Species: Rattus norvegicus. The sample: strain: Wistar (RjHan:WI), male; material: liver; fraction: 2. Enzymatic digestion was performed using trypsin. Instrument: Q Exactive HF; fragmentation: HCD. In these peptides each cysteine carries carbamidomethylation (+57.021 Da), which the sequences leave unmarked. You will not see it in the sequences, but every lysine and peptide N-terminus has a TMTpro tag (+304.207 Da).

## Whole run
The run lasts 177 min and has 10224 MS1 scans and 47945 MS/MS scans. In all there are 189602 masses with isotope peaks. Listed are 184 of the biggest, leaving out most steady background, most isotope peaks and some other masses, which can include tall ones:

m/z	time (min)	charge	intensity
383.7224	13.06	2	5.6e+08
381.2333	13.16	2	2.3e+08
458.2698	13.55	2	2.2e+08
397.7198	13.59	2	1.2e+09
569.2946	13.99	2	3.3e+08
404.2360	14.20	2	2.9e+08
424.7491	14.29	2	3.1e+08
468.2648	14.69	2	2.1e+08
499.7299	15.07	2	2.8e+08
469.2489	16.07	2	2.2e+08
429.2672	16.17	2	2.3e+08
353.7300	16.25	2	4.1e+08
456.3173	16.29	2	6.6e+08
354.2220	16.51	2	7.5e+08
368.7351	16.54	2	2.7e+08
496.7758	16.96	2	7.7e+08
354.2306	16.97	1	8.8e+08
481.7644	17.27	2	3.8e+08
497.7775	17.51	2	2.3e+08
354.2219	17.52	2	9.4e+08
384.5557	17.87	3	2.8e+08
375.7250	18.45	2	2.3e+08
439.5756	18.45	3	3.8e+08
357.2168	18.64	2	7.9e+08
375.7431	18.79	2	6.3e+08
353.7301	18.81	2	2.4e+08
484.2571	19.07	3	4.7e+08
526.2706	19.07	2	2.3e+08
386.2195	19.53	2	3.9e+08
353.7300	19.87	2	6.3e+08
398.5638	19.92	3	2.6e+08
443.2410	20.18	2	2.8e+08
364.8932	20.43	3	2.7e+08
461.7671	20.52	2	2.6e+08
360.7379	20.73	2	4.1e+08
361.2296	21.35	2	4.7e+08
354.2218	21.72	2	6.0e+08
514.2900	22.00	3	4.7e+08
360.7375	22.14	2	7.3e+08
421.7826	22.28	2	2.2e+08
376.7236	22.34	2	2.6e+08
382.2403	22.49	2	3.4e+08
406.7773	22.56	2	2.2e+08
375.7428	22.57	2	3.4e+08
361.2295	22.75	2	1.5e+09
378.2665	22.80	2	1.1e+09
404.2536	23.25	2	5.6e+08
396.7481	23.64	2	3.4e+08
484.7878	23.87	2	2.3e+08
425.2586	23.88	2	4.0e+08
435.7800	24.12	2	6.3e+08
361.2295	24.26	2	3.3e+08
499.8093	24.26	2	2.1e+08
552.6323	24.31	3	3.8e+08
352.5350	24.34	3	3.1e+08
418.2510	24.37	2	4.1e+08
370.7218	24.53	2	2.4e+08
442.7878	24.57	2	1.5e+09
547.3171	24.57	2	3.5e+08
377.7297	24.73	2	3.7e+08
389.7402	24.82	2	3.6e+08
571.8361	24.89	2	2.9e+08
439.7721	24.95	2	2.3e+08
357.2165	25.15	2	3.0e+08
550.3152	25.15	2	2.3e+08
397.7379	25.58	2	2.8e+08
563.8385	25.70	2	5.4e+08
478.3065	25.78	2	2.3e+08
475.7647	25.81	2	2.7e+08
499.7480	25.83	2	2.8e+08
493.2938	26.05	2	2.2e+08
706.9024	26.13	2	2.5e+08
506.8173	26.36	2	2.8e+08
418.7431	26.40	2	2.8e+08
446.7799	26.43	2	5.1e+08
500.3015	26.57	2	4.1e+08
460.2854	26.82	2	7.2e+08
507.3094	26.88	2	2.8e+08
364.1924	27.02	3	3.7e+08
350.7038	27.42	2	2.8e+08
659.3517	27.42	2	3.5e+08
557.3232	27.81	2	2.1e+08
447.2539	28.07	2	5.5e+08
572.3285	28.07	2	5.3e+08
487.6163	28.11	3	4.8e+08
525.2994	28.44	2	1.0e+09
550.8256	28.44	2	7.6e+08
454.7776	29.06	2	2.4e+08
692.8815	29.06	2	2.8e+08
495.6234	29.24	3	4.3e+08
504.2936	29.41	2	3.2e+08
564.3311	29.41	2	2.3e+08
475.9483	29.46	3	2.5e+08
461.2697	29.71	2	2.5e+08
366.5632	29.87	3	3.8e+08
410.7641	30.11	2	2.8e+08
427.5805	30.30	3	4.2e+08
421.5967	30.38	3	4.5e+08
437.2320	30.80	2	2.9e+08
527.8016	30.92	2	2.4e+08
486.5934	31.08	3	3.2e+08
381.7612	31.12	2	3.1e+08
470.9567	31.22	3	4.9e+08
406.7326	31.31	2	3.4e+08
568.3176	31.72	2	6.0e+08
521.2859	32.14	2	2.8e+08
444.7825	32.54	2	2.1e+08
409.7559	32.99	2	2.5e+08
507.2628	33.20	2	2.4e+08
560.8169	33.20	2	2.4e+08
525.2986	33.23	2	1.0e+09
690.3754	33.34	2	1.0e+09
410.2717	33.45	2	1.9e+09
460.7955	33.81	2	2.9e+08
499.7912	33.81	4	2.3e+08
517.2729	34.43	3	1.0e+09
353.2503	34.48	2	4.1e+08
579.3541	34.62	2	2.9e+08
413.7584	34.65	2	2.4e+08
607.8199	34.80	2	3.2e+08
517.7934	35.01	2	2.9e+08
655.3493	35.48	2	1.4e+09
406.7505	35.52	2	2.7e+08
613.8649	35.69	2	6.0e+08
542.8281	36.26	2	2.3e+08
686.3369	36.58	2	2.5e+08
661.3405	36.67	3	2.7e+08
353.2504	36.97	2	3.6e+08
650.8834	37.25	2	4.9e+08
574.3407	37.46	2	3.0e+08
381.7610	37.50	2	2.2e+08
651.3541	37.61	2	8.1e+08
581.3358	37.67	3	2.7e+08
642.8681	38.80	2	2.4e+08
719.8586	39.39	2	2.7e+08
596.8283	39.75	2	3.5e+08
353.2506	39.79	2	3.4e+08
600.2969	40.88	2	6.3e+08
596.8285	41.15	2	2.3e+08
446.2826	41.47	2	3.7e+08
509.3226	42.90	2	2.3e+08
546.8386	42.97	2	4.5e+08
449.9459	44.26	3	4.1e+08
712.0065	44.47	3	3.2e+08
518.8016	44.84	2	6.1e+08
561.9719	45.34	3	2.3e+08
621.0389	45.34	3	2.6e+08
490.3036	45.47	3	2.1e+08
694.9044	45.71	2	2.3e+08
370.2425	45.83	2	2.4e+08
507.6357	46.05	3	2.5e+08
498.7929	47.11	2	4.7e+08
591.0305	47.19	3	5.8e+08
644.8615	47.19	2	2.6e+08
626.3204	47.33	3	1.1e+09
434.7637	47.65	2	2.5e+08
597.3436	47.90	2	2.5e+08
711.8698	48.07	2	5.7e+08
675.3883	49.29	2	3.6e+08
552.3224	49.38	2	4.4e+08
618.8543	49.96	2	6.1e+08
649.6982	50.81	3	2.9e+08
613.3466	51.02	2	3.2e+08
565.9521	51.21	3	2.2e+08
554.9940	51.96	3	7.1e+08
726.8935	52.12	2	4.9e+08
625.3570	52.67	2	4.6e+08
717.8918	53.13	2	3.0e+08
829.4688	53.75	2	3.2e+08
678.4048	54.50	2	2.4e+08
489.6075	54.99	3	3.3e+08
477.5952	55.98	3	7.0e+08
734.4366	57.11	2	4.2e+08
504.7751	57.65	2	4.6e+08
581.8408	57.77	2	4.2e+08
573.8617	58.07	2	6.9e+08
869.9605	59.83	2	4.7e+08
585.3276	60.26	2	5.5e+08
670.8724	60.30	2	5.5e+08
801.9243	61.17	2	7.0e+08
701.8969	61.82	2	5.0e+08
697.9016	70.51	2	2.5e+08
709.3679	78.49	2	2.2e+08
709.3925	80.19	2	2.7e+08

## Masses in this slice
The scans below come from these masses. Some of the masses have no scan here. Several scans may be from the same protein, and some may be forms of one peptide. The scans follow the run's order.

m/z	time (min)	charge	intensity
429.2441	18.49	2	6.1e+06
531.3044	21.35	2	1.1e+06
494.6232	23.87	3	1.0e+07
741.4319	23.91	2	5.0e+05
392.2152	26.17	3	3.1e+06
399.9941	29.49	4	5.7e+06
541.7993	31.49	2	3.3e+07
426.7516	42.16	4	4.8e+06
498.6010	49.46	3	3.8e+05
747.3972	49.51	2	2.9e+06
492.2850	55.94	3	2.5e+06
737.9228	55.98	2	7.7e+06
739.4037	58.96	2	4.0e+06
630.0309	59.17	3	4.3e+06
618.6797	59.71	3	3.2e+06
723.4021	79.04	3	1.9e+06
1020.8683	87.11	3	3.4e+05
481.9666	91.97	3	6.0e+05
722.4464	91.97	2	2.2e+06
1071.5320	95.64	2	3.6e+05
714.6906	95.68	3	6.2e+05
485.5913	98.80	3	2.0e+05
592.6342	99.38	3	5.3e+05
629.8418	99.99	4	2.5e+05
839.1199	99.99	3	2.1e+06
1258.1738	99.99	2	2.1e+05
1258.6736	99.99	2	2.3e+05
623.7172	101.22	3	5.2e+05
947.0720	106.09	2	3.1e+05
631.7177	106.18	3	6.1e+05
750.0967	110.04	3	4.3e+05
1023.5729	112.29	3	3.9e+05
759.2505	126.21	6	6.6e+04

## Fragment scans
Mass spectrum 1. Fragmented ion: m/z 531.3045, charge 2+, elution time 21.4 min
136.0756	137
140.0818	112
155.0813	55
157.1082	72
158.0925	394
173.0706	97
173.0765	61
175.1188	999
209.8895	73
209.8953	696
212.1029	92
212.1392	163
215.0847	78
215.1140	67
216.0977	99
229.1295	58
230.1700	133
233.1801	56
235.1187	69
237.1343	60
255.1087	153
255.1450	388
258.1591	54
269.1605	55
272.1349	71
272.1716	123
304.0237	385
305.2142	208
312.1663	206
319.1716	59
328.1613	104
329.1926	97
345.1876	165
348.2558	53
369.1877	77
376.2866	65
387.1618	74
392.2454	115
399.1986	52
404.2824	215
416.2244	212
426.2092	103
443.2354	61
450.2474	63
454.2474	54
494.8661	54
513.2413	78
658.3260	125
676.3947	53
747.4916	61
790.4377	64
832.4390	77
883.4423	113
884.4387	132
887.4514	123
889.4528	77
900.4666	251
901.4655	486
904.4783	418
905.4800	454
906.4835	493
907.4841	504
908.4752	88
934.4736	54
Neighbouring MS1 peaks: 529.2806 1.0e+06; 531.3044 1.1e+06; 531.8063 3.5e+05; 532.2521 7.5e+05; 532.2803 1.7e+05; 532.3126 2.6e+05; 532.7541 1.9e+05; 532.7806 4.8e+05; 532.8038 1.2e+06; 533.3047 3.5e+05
Call: VQSGGGPR - 95%; alternatively VSQNGPR - 5%
Source protein: Protein phosphatase 6, regulatory subunit 1 (Ppp6r1, A0ABK0LTU6)
Ion assignments (best match):
157.1082 → y1-H2O
158.0925 → y1-NH3
175.1188 → y1
212.1029 → int. GGP
255.1450 → y2-NH3
272.1716 → y2
305.2142 → tag ion
312.1663 → y3-NH3
329.1926 → y3
369.1877 → y4-NH3
376.2866 → a1
404.2824 → b1
426.2092 → y5-NH3
443.2354 → y5
513.2413 → y6-NH3
658.3260 → y7
676.3947 → b4
790.4377 → b6

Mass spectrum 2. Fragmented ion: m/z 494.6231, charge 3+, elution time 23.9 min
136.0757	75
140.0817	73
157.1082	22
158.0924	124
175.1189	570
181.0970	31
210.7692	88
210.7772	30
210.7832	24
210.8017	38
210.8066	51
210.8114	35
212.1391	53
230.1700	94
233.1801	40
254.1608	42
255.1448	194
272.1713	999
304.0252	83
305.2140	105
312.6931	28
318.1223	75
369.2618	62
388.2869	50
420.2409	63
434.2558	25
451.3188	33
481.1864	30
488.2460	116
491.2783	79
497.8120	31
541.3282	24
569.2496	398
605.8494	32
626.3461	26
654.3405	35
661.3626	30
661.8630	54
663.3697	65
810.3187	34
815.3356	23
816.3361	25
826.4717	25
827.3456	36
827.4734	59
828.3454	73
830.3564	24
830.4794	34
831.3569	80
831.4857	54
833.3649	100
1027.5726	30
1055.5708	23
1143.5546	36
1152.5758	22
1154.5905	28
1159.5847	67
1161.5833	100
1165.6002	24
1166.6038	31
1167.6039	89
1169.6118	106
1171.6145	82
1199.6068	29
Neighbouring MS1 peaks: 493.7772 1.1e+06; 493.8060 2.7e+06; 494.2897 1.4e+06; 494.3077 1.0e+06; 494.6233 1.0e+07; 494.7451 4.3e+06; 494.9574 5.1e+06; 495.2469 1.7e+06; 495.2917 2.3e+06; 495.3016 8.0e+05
Call: KQESEPR - 98%
Source protein: Etoposide-induced protein 2.4 homolog (Ei24, Q4KM77)
Ion assignments:
157.1082 → y1-H2O
158.0924 → y1-NH3
175.1189 → y1
254.1608 → y2-H2O
255.1448 → y2-NH3
272.1713 → y2
305.2140 → tag ion
369.2618 → b1++
488.2460 → y4
497.8120 → b3++
541.3282 → b4++
605.8494 → b5++

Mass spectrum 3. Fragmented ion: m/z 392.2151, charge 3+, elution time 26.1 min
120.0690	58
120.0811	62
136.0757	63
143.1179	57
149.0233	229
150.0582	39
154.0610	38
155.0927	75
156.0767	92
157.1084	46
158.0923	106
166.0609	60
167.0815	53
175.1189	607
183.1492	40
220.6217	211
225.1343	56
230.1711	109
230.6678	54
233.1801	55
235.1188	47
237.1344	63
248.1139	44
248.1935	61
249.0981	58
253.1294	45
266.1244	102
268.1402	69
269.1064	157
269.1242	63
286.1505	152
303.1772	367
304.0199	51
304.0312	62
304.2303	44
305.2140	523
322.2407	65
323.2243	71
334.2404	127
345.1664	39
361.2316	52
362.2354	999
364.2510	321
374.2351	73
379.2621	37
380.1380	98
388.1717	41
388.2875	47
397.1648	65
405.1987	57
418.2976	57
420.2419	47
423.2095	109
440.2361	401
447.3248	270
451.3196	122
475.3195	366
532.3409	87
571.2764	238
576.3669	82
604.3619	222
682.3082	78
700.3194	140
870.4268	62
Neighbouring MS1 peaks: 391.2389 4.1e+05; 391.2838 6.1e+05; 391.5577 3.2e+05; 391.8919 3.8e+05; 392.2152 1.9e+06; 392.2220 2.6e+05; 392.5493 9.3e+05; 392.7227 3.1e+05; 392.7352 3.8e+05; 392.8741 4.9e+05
Call: GIEMHQR - 99%
Source protein: Etoposide-induced protein 2.4 homolog (Ei24, Q4KM77)
Ion assignments:
157.1084 → y1-H2O
158.0923 → y1-NH3
175.1189 → y1
220.6217 → y3++
266.1244 → int. HQ
269.1064 → int. MH
286.1505 → y2-NH3
303.1772 → y2
305.2140 → tag ion
334.2404 → a1
362.2354 → b1
397.1648 → int. MHQ
423.2095 → y3-NH3
440.2361 → y3
447.3248 → a2
475.3195 → b2
571.2764 → y4
576.3669 → a3
604.3619 → b3
682.3082 → y5-H2O
700.3194 → y5

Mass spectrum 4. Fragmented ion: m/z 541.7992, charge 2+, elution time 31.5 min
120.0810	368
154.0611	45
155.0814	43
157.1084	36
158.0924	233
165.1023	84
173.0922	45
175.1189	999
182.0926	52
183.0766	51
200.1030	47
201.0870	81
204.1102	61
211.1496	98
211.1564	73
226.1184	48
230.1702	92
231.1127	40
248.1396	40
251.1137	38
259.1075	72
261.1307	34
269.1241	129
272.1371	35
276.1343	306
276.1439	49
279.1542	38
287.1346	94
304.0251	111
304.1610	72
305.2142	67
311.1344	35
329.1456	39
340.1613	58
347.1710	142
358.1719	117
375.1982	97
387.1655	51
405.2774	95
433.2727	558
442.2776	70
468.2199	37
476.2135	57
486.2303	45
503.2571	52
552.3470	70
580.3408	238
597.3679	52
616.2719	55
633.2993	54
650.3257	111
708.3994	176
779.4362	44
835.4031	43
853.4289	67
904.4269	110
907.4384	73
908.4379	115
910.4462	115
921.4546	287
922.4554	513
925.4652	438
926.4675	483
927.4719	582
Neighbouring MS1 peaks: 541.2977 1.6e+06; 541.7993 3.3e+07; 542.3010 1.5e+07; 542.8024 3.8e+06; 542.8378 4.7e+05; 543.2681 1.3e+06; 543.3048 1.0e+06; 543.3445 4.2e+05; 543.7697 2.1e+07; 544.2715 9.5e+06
Call: no confident match

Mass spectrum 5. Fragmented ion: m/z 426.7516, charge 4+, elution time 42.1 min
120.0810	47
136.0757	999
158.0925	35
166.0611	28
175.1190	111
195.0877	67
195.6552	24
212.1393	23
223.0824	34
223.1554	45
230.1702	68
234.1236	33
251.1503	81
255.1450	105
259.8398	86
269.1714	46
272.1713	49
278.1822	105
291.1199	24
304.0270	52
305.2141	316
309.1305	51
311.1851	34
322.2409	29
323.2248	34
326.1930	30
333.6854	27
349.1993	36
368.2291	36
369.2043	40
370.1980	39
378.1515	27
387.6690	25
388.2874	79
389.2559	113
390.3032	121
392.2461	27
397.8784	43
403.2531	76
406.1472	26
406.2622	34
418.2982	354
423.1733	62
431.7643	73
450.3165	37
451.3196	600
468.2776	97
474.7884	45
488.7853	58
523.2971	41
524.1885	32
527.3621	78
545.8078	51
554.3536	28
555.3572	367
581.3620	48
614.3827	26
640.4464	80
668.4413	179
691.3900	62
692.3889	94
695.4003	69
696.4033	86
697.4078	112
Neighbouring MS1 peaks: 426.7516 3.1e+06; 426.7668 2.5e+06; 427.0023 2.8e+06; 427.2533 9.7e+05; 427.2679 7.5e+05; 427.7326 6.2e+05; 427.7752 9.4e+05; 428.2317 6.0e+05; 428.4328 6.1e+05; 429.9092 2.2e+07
Call: IHLHGNNYK - 99%
Source protein: Alpha-tocopherol transfer protein (Ttpa, P41034)
Ion assignments:
136.0757 → imm. Y
195.0877 → int. HG
223.1554 → int. HL-CO
251.1503 → int. HL
269.1714 → b4+++
278.1822 → b2++
305.2141 → tag ion
309.1305 → int. HGN
326.1930 → b6+++
390.3032 → a1
403.2531 → b4++
418.2982 → b1
423.1733 → int. HGNN
431.7643 → b5++
451.3196 → y1
488.7853 → b6++
527.3621 → a2
545.8078 → b7++
555.3572 → b2
614.3827 → y2
640.4464 → a3
668.4413 → b3

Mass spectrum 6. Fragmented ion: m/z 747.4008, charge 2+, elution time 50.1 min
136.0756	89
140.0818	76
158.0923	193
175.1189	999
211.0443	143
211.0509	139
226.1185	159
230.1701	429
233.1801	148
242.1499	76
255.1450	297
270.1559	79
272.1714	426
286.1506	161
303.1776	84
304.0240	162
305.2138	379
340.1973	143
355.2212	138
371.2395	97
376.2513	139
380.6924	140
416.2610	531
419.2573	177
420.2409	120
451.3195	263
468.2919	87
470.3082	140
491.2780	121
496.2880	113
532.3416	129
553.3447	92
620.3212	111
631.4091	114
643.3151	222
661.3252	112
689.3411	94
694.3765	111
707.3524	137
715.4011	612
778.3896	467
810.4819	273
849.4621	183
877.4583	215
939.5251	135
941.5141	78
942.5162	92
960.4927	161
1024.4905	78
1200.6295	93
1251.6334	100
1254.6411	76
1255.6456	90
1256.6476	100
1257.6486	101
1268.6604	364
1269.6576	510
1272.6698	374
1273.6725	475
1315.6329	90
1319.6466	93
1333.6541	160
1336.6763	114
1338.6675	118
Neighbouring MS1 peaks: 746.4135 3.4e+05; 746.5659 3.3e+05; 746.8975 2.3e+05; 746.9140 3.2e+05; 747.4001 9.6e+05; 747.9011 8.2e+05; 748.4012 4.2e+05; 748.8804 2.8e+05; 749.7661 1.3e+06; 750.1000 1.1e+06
Call: GEESAVM[Oxidation]VVPR - 99%
Source protein: Carboxypeptidase Q (Cpq, Q6IRK9)
Ion assignments:
158.0923 → y1-NH3
175.1189 → y1
255.1450 → y2-NH3
272.1714 → y2
305.2138 → tag ion
371.2395 → y3
470.3082 → y4
491.2780 → b2
553.3447 → y5-CH4SO
620.3212 → b3
689.3411 → b4-H2O
707.3524 → b4
715.4011 → prec-CH4SO++
778.3896 → b5
810.4819 → y8-CH4SO
849.4621 → a6
877.4583 → b6
939.5251 → y9-CH4SO
960.4927 → b7-CH4SO
1024.4905 → b7

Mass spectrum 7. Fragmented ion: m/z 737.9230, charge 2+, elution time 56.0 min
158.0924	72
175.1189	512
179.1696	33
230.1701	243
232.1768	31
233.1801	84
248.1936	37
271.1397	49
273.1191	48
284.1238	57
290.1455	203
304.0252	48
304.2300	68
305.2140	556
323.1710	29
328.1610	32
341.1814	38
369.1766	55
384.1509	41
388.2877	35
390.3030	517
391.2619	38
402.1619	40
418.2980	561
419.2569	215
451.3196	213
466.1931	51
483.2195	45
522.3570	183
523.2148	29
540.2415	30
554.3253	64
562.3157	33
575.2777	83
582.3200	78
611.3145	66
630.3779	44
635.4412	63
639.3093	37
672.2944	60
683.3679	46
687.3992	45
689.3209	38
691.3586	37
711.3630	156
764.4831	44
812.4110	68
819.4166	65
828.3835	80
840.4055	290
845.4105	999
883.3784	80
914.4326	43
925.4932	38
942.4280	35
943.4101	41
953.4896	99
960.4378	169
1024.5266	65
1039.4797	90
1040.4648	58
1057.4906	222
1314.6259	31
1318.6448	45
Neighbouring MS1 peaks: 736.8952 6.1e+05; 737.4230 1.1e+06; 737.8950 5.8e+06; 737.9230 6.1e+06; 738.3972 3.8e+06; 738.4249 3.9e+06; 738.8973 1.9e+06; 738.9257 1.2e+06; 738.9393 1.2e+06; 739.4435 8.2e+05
Call: NYEEIAK - 99%
Source protein: Transmembrane emp24 domain-containing protein 10 (Tmed10, Q63584)
Ion assignments:
305.2140 → tag ion
391.2619 → a1
419.2569 → b1
451.3196 → y1
522.3570 → y2
554.3253 → a2
582.3200 → b2
635.4412 → y3
683.3679 → a3
711.3630 → b3
764.4831 → y4
812.4110 → a4
840.4055 → b4
925.4932 → a5
953.4896 → b5
1024.5266 → b6

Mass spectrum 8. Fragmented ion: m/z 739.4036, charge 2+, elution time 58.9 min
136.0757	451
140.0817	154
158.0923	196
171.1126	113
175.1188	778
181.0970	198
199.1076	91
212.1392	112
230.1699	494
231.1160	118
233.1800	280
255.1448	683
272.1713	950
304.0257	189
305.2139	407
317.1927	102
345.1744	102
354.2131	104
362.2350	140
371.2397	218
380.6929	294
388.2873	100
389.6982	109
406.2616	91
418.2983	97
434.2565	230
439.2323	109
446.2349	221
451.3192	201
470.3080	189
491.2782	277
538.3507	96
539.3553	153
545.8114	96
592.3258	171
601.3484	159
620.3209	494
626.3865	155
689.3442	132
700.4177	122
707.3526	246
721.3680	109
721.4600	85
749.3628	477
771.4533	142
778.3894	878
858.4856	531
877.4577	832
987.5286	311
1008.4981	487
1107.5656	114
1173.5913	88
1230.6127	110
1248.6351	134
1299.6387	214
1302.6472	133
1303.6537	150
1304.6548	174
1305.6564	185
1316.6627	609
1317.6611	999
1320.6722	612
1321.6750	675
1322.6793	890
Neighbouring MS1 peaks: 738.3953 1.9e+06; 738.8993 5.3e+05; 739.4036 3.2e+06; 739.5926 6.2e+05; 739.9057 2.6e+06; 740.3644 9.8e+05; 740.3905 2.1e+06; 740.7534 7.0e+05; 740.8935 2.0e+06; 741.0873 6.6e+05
Against scan 6, the neutral mass is about 15.99 Da lighter. Shared peaks include that scan's b3, b4, b5, b6, y1, y2, y3 and y4. Moved by the same mass: that scan's b7 to 1008.4981.
Call: GEESAVMVVPR - 99%
Source protein: Carboxypeptidase Q (Cpq, Q6IRK9)
Ion assignments:
158.0923 → y1-NH3
171.1126 → int. AV
175.1188 → y1
231.1160 → int. VM
255.1448 → y2-NH3
272.1713 → y2
305.2139 → tag ion
354.2131 → y3-NH3
362.2350 → b1
371.2397 → y3
470.3080 → y4
491.2782 → b2
592.3258 → a3
601.3484 → y5
620.3209 → b3
689.3442 → b4-H2O
700.4177 → y6
707.3526 → b4
771.4533 → y7
778.3894 → b5
858.4856 → y8
877.4577 → b6
987.5286 → y9
1008.4981 → b7
1107.5656 → b8

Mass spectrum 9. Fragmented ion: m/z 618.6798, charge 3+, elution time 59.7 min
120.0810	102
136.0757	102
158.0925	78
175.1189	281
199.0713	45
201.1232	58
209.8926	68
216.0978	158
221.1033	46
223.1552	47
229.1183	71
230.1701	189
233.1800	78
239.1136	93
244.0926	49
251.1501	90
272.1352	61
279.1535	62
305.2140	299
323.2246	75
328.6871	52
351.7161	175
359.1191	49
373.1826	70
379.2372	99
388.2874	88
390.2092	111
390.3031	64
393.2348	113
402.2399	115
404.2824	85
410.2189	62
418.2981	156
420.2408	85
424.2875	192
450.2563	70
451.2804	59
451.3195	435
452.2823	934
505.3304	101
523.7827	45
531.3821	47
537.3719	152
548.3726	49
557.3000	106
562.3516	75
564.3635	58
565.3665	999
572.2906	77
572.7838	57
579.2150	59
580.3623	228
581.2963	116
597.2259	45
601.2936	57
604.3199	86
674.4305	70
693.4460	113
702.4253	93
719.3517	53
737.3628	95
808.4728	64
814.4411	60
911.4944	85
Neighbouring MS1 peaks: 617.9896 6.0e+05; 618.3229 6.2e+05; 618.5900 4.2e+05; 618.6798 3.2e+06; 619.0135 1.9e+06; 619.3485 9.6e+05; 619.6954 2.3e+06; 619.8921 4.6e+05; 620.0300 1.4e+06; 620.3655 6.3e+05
Call: FIHTNEDLEK - 99%
Source protein: Glutathione S-transferase A6 (Gsta6, Q6AXY0)
Ion assignments:
120.0810 → imm. F
201.1232 → int. DL-CO
216.0978 → int. TN
221.1033 → int. HT-H2O
223.1552 → int. IH-CO
229.1183 → int. DL
239.1136 → int. HT
244.0926 → int. NE
251.1501 → int. IH
305.2140 → tag ion
351.7161 → b3++
359.1191 → int. NED
393.2348 → b4-H2O++
402.2399 → b4++
424.2875 → a1
450.2563 → b5-H2O++
451.3195 → y1
452.2823 → b1
523.7827 → b6++
537.3719 → a2
562.3516 → y2-H2O
565.3665 → b2
572.2906 → b7-H2O++
572.7838 → b7-NH3++
580.3623 → y2
581.2963 → b7++
674.4305 → a3
693.4460 → y3
702.4253 → b3
808.4728 → y4

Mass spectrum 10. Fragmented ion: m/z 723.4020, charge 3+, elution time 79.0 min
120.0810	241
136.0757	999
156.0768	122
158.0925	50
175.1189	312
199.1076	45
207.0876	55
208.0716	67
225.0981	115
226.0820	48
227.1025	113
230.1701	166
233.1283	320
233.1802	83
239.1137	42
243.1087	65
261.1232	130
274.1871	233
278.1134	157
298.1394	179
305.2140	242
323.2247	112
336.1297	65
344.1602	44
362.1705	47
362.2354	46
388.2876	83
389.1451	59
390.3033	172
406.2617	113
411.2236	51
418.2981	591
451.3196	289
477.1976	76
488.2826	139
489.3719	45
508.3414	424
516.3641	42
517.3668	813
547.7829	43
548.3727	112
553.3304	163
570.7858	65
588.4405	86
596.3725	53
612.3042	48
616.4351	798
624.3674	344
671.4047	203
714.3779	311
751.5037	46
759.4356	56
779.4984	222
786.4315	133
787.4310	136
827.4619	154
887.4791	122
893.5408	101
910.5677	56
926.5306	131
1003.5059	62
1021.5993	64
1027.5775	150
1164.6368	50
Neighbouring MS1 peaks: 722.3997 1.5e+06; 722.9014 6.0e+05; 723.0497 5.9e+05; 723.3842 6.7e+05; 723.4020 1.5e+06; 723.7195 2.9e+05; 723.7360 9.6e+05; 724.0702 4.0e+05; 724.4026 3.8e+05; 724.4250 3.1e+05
Call: IVVYNQPYTDYGK - 99%
Source protein: Carboxypeptidase Q (Cpq, Q6IRK9)
Ion assignments:
136.0757 → imm. Y
233.1283 → int. PY-CO
243.1087 → int. NQ
261.1232 → int. PY
278.1134 → int. YN
305.2140 → tag ion
344.1602 → int. PYT-H2O
362.1705 → int. PYT
390.3033 → a1
418.2981 → b1
451.3196 → y1
477.1976 → int. PYTD
489.3719 → a2
508.3414 → y2
517.3668 → b2
588.4405 → a3
616.4351 → b3
671.4047 → y3
751.5037 → a4
779.4984 → b4
786.4315 → y4
887.4791 → y5
893.5408 → b5
1021.5993 → b6

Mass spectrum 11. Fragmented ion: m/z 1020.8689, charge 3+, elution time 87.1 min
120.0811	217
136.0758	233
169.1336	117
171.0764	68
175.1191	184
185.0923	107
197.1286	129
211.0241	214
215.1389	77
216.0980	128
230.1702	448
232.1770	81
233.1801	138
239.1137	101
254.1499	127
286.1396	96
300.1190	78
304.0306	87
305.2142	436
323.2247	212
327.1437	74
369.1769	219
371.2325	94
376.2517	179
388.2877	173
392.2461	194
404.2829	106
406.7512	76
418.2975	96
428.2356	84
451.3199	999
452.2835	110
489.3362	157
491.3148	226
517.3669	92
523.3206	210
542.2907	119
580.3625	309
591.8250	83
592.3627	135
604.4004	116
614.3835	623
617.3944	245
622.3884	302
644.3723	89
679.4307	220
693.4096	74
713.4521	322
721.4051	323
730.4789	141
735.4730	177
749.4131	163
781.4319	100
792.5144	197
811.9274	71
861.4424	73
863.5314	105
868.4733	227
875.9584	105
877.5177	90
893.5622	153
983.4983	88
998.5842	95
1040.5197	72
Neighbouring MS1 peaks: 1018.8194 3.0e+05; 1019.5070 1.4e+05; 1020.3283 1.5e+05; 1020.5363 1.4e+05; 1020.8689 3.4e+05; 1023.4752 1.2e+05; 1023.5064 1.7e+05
Call: AIQIM[Oxidation]YQNLQQDGLENVHLEQVR picked at isotope +1 - 85%
Source protein: Carboxypeptidase Q (Cpq, Q6IRK9)
Ion assignments:
136.0758 → imm. Y
175.1191 → y1
305.2142 → tag ion
376.2517 → b1
489.3362 → b2
617.3944 → b3
644.3723 → y5
713.4521 → b4-NH3
730.4789 → b4
781.4319 → y6
877.5177 → b5

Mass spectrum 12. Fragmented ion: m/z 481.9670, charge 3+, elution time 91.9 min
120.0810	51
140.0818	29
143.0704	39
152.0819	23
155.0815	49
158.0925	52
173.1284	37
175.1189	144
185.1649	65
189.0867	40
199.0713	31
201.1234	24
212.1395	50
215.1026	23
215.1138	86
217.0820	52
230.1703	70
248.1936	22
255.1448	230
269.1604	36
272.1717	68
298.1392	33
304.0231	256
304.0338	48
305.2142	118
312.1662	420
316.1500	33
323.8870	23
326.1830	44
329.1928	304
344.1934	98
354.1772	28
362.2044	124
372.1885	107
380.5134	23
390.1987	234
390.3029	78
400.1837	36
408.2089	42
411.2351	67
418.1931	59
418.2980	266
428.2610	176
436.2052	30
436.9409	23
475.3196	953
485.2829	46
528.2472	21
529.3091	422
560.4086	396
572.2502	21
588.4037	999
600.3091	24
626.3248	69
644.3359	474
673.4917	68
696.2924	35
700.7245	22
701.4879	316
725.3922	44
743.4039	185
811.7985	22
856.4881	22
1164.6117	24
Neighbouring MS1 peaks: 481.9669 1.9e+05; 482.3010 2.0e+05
Call: LGLLVDTVGPR - 99%
Source protein: Carboxypeptidase Q (Cpq, Q6IRK9)
Ion assignments:
155.0815 → int. GP
158.0925 → y1-NH3
173.1284 → int. TV-CO
175.1189 → y1
189.0867 → int. DT-CO
199.0713 → int. DT-H2O
201.1234 → int. TV
215.1026 → int. VD
217.0820 → int. DT
255.1448 → y2-NH3
272.1717 → y2
298.1392 → int. VDT-H2O
305.2142 → tag ion
312.1662 → y3-NH3
316.1500 → int. VDT
329.1928 → y3
390.3029 → a1
411.2351 → y4-NH3
418.2980 → b1
428.2610 → y4
475.3196 → b2
529.3091 → y5
560.4086 → a3
588.4037 → b3
626.3248 → y6-H2O
644.3359 → y6
673.4917 → a4
701.4879 → b4
725.3922 → y7-H2O
743.4039 → y7
856.4881 → y8

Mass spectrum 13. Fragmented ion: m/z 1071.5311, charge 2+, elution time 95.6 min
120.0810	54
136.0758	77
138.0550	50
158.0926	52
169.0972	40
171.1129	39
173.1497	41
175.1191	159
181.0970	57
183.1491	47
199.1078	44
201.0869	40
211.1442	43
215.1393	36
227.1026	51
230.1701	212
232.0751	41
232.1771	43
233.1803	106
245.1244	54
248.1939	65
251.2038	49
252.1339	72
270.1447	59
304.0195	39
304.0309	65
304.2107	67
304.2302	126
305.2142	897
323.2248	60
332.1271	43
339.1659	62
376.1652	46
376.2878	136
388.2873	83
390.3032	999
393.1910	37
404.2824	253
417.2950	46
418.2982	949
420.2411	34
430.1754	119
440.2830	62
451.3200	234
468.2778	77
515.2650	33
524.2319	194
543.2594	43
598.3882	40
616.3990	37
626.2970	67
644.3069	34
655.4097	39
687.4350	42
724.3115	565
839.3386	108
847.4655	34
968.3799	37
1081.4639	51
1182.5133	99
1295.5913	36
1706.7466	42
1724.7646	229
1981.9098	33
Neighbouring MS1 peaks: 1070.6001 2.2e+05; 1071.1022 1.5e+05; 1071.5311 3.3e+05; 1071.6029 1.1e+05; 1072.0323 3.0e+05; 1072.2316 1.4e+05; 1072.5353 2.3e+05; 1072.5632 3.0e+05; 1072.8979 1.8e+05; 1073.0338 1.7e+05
Call: IPTACITIEDAEMMSR - 99%
Source protein: Carboxypeptidase Q (Cpq, Q6IRK9)
Ion assignments:
158.0926 → y1-NH3
171.1129 → int. PT-CO
175.1191 → y1
181.0970 → int. PT-H2O
199.1078 → int. PT
201.0869 → int. AE
215.1393 → int. IT
232.0751 → int. AC
245.1244 → y2-NH3
252.1339 → int. PTA-H2O
270.1447 → int. PTA
305.2142 → tag ion
332.1271 → int. AEM
376.1652 → y3-NH3
390.3032 → a1
393.1910 → y3
418.2982 → b1
430.1754 → int. PTAC
524.2319 → y4
543.2594 → int. PTACI
598.3882 → b3-H2O
616.3990 → b3
644.3069 → int. PTACIT
687.4350 → b4
724.3115 → y6
839.3386 → y7
847.4655 → b5
968.3799 → y8
1081.4639 → y9
1182.5133 → y10
1295.5913 → y11
1706.7466 → y15-H2O
1724.7646 → y15

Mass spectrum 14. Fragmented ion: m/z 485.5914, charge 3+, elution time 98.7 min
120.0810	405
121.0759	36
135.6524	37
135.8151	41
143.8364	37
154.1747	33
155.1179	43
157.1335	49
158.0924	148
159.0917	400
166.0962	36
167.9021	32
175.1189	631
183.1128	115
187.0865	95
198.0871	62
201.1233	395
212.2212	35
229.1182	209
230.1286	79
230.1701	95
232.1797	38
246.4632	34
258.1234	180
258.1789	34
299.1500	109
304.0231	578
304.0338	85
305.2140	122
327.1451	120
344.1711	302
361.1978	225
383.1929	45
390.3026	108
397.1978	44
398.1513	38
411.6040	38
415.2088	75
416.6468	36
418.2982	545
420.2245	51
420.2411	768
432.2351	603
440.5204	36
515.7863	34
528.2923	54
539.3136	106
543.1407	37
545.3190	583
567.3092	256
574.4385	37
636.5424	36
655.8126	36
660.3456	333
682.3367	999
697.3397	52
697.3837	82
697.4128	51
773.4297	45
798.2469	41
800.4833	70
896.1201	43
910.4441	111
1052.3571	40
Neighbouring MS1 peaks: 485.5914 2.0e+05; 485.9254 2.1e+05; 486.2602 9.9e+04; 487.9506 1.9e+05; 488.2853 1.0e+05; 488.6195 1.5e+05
Call: DFDLDLAWR - 99%
Source protein: Alpha-tocopherol transfer protein (Ttpa, P41034)
Ion assignments:
120.0810 → imm. F
158.0924 → y1-NH3
159.0917 → imm. W
175.1189 → y1
201.1233 → int. DL-CO
229.1182 → int. DL
230.1286 → int. AW-CO
258.1234 → int. AW
305.2140 → tag ion
344.1711 → y2-NH3
361.1978 → y2
415.2088 → y3-NH3
420.2411 → b1
432.2351 → y3
528.2923 → y4-NH3
539.3136 → a2
545.3190 → y4
567.3092 → b2
660.3456 → y5
682.3367 → b3
773.4297 → y6
910.4441 → b5

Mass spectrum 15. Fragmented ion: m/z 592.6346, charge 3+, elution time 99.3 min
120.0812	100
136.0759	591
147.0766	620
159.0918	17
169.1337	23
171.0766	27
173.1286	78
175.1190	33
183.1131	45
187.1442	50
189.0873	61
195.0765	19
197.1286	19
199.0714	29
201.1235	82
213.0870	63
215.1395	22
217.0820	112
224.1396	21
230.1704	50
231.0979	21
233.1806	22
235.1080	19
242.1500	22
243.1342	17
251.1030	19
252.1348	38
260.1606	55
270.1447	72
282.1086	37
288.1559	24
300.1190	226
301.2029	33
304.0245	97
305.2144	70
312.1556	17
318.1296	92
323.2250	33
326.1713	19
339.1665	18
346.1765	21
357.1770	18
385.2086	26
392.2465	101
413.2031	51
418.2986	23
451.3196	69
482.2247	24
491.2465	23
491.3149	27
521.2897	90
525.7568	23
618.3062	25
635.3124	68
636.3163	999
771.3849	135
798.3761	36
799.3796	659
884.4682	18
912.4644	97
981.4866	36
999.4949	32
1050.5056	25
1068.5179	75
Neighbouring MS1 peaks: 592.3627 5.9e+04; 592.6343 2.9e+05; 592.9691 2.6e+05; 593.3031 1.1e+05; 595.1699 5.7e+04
Call: SEDYLSSISETIQ - 99%
Source protein: Alpha-tocopherol transfer protein (Ttpa, P41034)
Ion assignments:
136.0759 → imm. Y
147.0766 → y1
173.1286 → int. LS-CO
183.1131 → int. LS-H2O
187.1442 → int. TI-CO
189.0873 → int. SE-CO
197.1286 → int. TI-H2O
199.0714 → int. SE-H2O
201.1235 → int. LS
213.0870 → int. ET-H2O
215.1395 → int. TI
217.0820 → int. SE
231.0979 → int. ET
242.1500 → y2-H2O
243.1342 → y2-NH3
260.1606 → y2
270.1447 → int. LSS-H2O
288.1559 → int. LSS
300.1190 → int. SET-H2O
305.2144 → tag ion
318.1296 → int. SET
392.2465 → b1
521.2897 → b2
618.3062 → b3-H2O
636.3163 → b3
771.3849 → a4
799.3796 → b4
884.4682 → a5
912.4644 → b5
981.4866 → b6-H2O
999.4949 → b6
1068.5179 → b7-H2O

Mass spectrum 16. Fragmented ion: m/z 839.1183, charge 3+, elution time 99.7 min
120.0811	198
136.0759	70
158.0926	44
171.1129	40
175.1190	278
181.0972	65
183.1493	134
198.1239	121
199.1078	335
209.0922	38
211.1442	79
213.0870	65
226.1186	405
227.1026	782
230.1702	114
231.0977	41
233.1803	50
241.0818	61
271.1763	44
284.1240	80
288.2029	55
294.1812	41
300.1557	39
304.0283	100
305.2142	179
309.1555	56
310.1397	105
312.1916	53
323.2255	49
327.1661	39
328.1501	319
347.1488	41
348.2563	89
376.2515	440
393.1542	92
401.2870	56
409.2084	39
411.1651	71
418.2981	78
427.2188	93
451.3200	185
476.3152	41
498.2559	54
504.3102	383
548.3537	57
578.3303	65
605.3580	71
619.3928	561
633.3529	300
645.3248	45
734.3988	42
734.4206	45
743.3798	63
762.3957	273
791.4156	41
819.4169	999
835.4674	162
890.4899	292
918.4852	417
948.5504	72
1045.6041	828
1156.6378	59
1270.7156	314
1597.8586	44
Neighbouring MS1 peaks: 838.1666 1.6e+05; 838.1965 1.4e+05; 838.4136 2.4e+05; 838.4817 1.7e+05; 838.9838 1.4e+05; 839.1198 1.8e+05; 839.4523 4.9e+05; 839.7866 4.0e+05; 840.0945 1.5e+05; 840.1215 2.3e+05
Call: AQEEGVPETPQPLTDAFLLR - 99%
Source protein: Alpha-tocopherol transfer protein (Ttpa, P41034)
Ion assignments:
120.0811 → imm. F
158.0926 → y1-NH3
171.1129 → int. TP-CO
175.1190 → y1
181.0972 → int. TP-H2O
183.1493 → int. PL-CO
198.1239 → int. PQ-CO
199.1078 → int. TP
209.0922 → int. PE-H2O
211.1442 → int. PL
213.0870 → int. ET-H2O
226.1186 → int. PQ
227.1026 → int. PE
231.0977 → int. ET
271.1763 → y2-NH3
288.2029 → y2
294.1812 → int. PLT-H2O
305.2142 → tag ion
309.1555 → int. TPQ-H2O
310.1397 → int. PET-H2O
312.1916 → int. PLT
327.1661 → int. TPQ
328.1501 → int. PET
348.2563 → a1
376.2515 → b1
401.2870 → y3
427.2188 → int. VPET
476.3152 → a2
498.2559 → int. PLTDA
504.3102 → b2
548.3537 → y4
578.3303 → y10-H2O++
605.3580 → a3
619.3928 → y5
633.3529 → b3
645.3248 → int. PLTDAF
734.3988 → a4
734.4206 → y6
762.3957 → b4
819.4169 → b5
835.4674 → y7
890.4899 → a6
918.4852 → b6
948.5504 → y8
1045.6041 → y9
1156.6378 → y10-NH3
1270.7156 → y11
1597.8586 → y14

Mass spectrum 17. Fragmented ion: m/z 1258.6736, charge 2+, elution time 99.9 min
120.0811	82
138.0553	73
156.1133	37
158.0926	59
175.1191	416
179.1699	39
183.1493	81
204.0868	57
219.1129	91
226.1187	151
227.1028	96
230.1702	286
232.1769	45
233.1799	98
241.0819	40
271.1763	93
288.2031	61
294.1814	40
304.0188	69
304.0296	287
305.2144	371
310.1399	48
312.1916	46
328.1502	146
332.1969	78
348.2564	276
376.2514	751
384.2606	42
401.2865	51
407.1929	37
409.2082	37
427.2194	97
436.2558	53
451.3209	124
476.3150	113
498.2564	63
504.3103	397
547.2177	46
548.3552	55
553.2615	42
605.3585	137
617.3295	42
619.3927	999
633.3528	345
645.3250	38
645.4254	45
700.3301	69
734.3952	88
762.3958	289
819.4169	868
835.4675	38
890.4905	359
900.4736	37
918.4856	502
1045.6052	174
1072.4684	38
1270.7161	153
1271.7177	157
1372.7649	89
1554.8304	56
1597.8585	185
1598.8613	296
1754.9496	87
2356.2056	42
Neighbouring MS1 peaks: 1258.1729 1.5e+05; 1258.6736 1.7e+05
Call: AQEEGVPETPQPLTDAFLLR picked at isotope +1 - 99%
Source protein: Alpha-tocopherol transfer protein (Ttpa, P41034)
Ion assignments:
120.0811 → imm. F
158.0926 → y1-NH3
175.1191 → y1
219.1129 → int. AF
226.1187 → int. PQ
227.1028 → int. PE
271.1763 → y2-NH3
288.2031 → y2
294.1814 → int. PLT-H2O
305.2144 → tag ion
310.1399 → int. PET-H2O
312.1916 → int. PLT
328.1502 → int. PET
332.1969 → int. AFL
348.2564 → a1
376.2514 → b1
384.2606 → y3-NH3
401.2865 → y3
427.2194 → int. VPET
436.2558 → int. PQPL
476.3150 → a2
498.2564 → int. PLTDA
504.3103 → b2
548.3552 → y4
553.2615 → int. PETPQ
605.3585 → a3
619.3927 → y5
633.3528 → b3
645.3250 → int. PLTDAF
734.3952 → a4
762.3958 → b4
819.4169 → b5
835.4675 → y7
890.4905 → a6
900.4736 → b6-H2O
918.4856 → b6
1045.6052 → y9
1270.7161 → y11
1271.7177 → y11 13C
1597.8585 → y14
1598.8613 → y14 13C

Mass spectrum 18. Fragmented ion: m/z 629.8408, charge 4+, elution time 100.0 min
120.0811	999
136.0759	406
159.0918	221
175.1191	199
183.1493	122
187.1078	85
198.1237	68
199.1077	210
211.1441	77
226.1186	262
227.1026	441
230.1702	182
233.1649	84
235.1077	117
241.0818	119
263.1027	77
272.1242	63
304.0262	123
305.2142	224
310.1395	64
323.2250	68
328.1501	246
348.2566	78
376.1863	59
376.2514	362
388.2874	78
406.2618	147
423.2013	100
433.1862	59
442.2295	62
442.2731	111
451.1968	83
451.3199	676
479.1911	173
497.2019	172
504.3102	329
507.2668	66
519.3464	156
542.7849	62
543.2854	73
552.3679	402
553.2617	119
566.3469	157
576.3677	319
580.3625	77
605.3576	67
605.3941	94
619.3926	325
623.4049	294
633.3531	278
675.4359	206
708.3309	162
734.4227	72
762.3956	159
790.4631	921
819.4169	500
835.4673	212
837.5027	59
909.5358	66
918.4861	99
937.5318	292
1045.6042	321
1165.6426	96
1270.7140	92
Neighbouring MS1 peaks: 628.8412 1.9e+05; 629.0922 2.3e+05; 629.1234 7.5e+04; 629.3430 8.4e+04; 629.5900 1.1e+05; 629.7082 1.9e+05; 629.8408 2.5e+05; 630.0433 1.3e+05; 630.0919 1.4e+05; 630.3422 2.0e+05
Call: AQEEGVPETPQPLTDAFLLR picked at isotope +1 - 99%
Source protein: Alpha-tocopherol transfer protein (Ttpa, P41034)
Ion assignments:
120.0811 → imm. F
175.1191 → y1
305.2142 → tag ion
310.1395 → int. PET-H2O
328.1501 → int. PET
348.2566 → a1
376.2514 → b1
504.3102 → b2
553.2617 → int. PETPQ
605.3576 → a3
619.3926 → y5
633.3531 → b3
734.4227 → y6
762.3956 → b4
819.4169 → b5
835.4673 → y7
918.4861 → b6
1045.6042 → y9
1270.7140 → y11

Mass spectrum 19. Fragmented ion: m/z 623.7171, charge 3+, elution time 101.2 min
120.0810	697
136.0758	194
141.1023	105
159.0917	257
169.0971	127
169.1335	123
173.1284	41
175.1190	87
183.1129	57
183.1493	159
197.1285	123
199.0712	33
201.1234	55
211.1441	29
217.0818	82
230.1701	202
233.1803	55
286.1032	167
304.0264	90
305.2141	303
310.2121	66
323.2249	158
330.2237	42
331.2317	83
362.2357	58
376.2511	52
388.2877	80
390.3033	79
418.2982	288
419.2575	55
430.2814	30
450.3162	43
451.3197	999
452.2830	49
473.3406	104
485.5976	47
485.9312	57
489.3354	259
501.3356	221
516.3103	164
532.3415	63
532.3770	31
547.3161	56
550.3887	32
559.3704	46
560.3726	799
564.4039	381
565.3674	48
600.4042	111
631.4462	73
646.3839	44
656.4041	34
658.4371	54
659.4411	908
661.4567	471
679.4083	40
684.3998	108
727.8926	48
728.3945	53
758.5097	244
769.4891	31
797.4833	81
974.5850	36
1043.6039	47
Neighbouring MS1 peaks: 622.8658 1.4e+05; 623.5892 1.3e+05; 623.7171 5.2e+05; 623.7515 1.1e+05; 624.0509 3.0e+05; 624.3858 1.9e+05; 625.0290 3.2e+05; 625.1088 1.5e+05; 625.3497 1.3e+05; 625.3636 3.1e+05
Call: IAAVVTDSFPLK - 99%
Source protein: Alpha-tocopherol transfer protein (Ttpa, P41034)
Ion assignments:
120.0810 → imm. F
173.1284 → int. VT-CO
183.1129 → int. VT-H2O
183.1493 → int. PL-CO
199.0712 → int. TD-H2O
201.1234 → int. VT
211.1441 → int. PL
217.0818 → int. TD
305.2141 → tag ion
331.2317 → y3++
390.3033 → a1
418.2982 → b1
451.3197 → y1
489.3354 → b2
532.3770 → a3
547.3161 → y7-H2O++
560.3726 → b3
564.4039 → y2
631.4462 → a4
646.3839 → y9-H2O++
659.4411 → b4
661.4567 → y3
758.5097 → b5
974.5850 → b7
1043.6039 → b8-H2O

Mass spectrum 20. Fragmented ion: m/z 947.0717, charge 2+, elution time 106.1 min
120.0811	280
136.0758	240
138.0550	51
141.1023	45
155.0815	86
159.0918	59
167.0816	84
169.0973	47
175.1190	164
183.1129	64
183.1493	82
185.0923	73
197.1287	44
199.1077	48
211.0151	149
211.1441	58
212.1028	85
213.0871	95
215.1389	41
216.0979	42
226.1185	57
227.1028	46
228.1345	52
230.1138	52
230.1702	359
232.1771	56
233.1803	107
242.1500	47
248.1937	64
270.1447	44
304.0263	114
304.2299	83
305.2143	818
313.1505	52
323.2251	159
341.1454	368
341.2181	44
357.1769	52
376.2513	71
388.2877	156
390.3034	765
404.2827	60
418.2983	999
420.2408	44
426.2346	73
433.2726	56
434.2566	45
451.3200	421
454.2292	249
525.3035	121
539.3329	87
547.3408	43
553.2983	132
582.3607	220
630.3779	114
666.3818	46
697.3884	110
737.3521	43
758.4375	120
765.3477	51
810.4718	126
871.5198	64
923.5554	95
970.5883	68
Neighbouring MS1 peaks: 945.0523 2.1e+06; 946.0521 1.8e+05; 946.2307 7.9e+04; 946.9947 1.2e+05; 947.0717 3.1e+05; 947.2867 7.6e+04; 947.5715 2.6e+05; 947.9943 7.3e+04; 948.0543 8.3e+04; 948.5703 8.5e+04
Call: IPDQLVILDMK - 99%
Source protein: Transmembrane emp24 domain-containing protein 10 (Tmed10, Q63584)
Ion assignments:
305.2143 → tag ion
341.1454 → int. PDQ
341.2181 → int. QLV
357.1769 → int. DQL
390.3034 → a1
418.2983 → b1
451.3200 → y1
454.2292 → int. PDQL
553.2983 → int. PDQLV
582.3607 → y2
630.3779 → b3
666.3818 → int. PDQLVI
697.3884 → y3
758.4375 → b4
810.4718 → y4
871.5198 → b5
923.5554 → y5
970.5883 → b6

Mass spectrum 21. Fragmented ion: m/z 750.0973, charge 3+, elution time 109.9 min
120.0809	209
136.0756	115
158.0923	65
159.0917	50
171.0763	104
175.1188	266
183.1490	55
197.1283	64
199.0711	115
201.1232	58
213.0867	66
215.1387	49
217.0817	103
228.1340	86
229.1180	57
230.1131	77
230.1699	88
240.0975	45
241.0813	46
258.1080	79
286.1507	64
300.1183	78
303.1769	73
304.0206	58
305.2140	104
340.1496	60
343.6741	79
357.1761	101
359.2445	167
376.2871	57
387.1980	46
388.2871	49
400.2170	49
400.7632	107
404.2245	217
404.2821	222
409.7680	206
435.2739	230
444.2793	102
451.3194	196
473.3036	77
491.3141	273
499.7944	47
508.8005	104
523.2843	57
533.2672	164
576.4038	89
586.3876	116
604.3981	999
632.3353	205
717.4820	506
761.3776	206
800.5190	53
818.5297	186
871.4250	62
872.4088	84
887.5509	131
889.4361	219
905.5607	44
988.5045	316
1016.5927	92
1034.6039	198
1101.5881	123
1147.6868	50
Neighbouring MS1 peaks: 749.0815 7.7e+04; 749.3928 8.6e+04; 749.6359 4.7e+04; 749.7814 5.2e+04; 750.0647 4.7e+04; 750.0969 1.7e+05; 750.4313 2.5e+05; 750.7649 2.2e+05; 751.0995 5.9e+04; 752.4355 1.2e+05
Call: VSLITSELIVQEVETQR - 99%
Source protein: Alpha-tocopherol transfer protein (Ttpa, P41034)
Ion assignments:
158.0923 → y1-NH3
175.1188 → y1
197.1283 → int. IT-H2O
199.0711 → int. SE-H2O
201.1232 → int. SL
215.1387 → int. IT
217.0817 → int. SE
228.1340 → int. VQ
229.1180 → int. EV
230.1131 → int. TQ
240.0975 → int. QE-H2O
258.1080 → int. QE
286.1507 → y2-NH3
303.1769 → y2
305.2140 → tag ion
357.1761 → int. VQE
376.2871 → a1
387.1980 → y3-NH3
404.2245 → y3
404.2821 → b1
473.3036 → b2-H2O
491.3141 → b2
533.2672 → y4
576.4038 → a3
586.3876 → b3-H2O
604.3981 → b3
632.3353 → y5
717.4820 → b4
761.3776 → y6
800.5190 → b5-H2O
818.5297 → b5
871.4250 → y7-H2O
872.4088 → y7-NH3
887.5509 → b6-H2O
889.4361 → y7
905.5607 → b6
988.5045 → y8
1016.5927 → b7-H2O
1034.6039 → b7
1101.5881 → y9
1147.6868 → b8

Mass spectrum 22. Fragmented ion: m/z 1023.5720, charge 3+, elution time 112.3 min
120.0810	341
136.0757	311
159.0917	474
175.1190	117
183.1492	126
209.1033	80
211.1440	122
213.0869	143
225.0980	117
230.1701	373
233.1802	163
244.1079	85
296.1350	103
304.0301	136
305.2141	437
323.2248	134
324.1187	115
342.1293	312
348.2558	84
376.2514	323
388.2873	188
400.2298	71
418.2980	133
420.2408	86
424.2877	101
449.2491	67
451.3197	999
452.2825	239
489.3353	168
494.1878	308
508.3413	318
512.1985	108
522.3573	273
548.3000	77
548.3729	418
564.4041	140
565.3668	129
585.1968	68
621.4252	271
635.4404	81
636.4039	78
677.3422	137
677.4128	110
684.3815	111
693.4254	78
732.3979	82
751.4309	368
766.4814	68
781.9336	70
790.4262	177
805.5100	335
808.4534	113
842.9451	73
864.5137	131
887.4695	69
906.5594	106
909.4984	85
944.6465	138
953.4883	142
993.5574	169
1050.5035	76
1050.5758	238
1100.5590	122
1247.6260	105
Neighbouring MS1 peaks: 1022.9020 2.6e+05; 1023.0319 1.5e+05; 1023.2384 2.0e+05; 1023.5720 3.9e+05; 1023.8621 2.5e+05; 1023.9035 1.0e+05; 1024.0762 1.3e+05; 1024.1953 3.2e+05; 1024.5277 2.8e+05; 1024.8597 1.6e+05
Call: AIFDLEGWQISHAFQITPSVAK picked at isotope +2 - 98%
Source protein: Alpha-tocopherol transfer protein (Ttpa, P41034)
Ion assignments:
120.0810 → imm. F
159.0917 → imm. W
296.1350 → int. SHA
305.2141 → tag ion
348.2558 → a1
376.2514 → b1
451.3197 → y1
489.3353 → b2
522.3573 → y2
621.4252 → y3
636.4039 → b3
751.4309 → b4
805.5100 → y5
864.5137 → b5
906.5594 → y6
993.5574 → b6
1050.5758 → b7

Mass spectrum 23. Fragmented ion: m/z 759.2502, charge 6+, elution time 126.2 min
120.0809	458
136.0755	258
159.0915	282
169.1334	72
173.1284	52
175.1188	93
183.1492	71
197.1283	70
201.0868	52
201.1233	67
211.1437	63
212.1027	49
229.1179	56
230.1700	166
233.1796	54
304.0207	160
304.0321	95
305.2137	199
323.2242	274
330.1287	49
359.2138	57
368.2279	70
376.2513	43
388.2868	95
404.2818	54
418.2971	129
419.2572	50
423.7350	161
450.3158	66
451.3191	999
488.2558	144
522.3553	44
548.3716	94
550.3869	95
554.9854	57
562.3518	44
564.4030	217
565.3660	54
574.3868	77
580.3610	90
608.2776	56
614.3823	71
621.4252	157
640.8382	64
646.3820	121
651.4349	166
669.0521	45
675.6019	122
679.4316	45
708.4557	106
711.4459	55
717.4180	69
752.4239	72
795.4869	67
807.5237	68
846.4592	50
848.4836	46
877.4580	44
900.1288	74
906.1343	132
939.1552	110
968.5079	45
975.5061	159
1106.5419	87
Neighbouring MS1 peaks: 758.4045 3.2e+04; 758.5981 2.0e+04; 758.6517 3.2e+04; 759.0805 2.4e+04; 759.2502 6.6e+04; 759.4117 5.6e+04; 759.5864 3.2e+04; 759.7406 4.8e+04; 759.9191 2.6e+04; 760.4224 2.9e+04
Call: unknown

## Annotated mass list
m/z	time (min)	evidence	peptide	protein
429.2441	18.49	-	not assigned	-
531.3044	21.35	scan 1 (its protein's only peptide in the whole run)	VQSGGGPR	Ppp6r1 (rests on one peptide)
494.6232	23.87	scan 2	KQESEPR	Ei24
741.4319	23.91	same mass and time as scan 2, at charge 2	KQESEPR	Ei24
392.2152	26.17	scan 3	GIEMHQR	Ei24
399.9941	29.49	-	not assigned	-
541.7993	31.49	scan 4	not assigned	-
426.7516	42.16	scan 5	IHLHGNNYK	Ttpa
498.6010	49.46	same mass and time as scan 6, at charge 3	GEESAVM[Oxidation]VVPR	Cpq
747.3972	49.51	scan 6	GEESAVM[Oxidation]VVPR	Cpq
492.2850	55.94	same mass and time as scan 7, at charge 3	NYEEIAK	Tmed10
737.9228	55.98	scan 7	NYEEIAK	Tmed10
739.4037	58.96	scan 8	GEESAVMVVPR	Cpq
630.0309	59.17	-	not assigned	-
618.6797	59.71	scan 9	FIHTNEDLEK	Gsta6
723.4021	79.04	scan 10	IVVYNQPYTDYGK	Cpq
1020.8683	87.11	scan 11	AIQIM[Oxidation]YQNLQQDGLENVHLEQVR picked at isotope +1	Cpq
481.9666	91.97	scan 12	LGLLVDTVGPR	Cpq
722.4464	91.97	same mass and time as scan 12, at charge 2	LGLLVDTVGPR	Cpq
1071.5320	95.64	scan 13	IPTACITIEDAEMMSR	Cpq
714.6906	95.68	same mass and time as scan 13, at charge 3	IPTACITIEDAEMMSR	Cpq
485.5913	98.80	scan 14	DFDLDLAWR	Ttpa
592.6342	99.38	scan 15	SEDYLSSISETIQ	Ttpa
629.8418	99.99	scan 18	AQEEGVPETPQPLTDAFLLR picked at isotope +1	Ttpa
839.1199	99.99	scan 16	AQEEGVPETPQPLTDAFLLR	Ttpa
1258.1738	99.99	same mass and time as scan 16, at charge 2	AQEEGVPETPQPLTDAFLLR	Ttpa
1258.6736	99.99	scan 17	AQEEGVPETPQPLTDAFLLR picked at isotope +1	Ttpa
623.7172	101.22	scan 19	IAAVVTDSFPLK	Ttpa
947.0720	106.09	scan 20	IPDQLVILDMK	Tmed10
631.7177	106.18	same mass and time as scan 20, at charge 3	IPDQLVILDMK	Tmed10
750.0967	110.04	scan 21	VSLITSELIVQEVETQR	Ttpa
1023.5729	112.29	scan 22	AIFDLEGWQISHAFQITPSVAK picked at isotope +2	Ttpa
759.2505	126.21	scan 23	not assigned	-

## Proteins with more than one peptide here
- Scans 2 and 3: 2 peptides of Etoposide-induced protein 2.4 homolog (Ei24, Q4KM77). These scans cover residues 60-66 and 225-231 of its 340 residues.
- Scans 5, 14, 15, 16, 17, 18, 19, 21 and 22: 7 peptides of Alpha-tocopherol transfer protein (Ttpa, P41034). These scans cover residues 35-54, 60-68, 135-151, 156-177, 179-190, 222-230 and 266-278 of its 278 residues.
- Scans 6, 8, 10, 11, 12 and 13: 5 peptides of Carboxypeptidase Q (Cpq, Q6IRK9). These scans cover residues 67-77, 87-109, 116-126, 170-182 and 229-244 of its 472 residues.
- Scans 7 and 20: 2 peptides of Transmembrane emp24 domain-containing protein 10 (Tmed10, Q63584). These scans cover residues 117-127 and 134-140 of its 219 residues.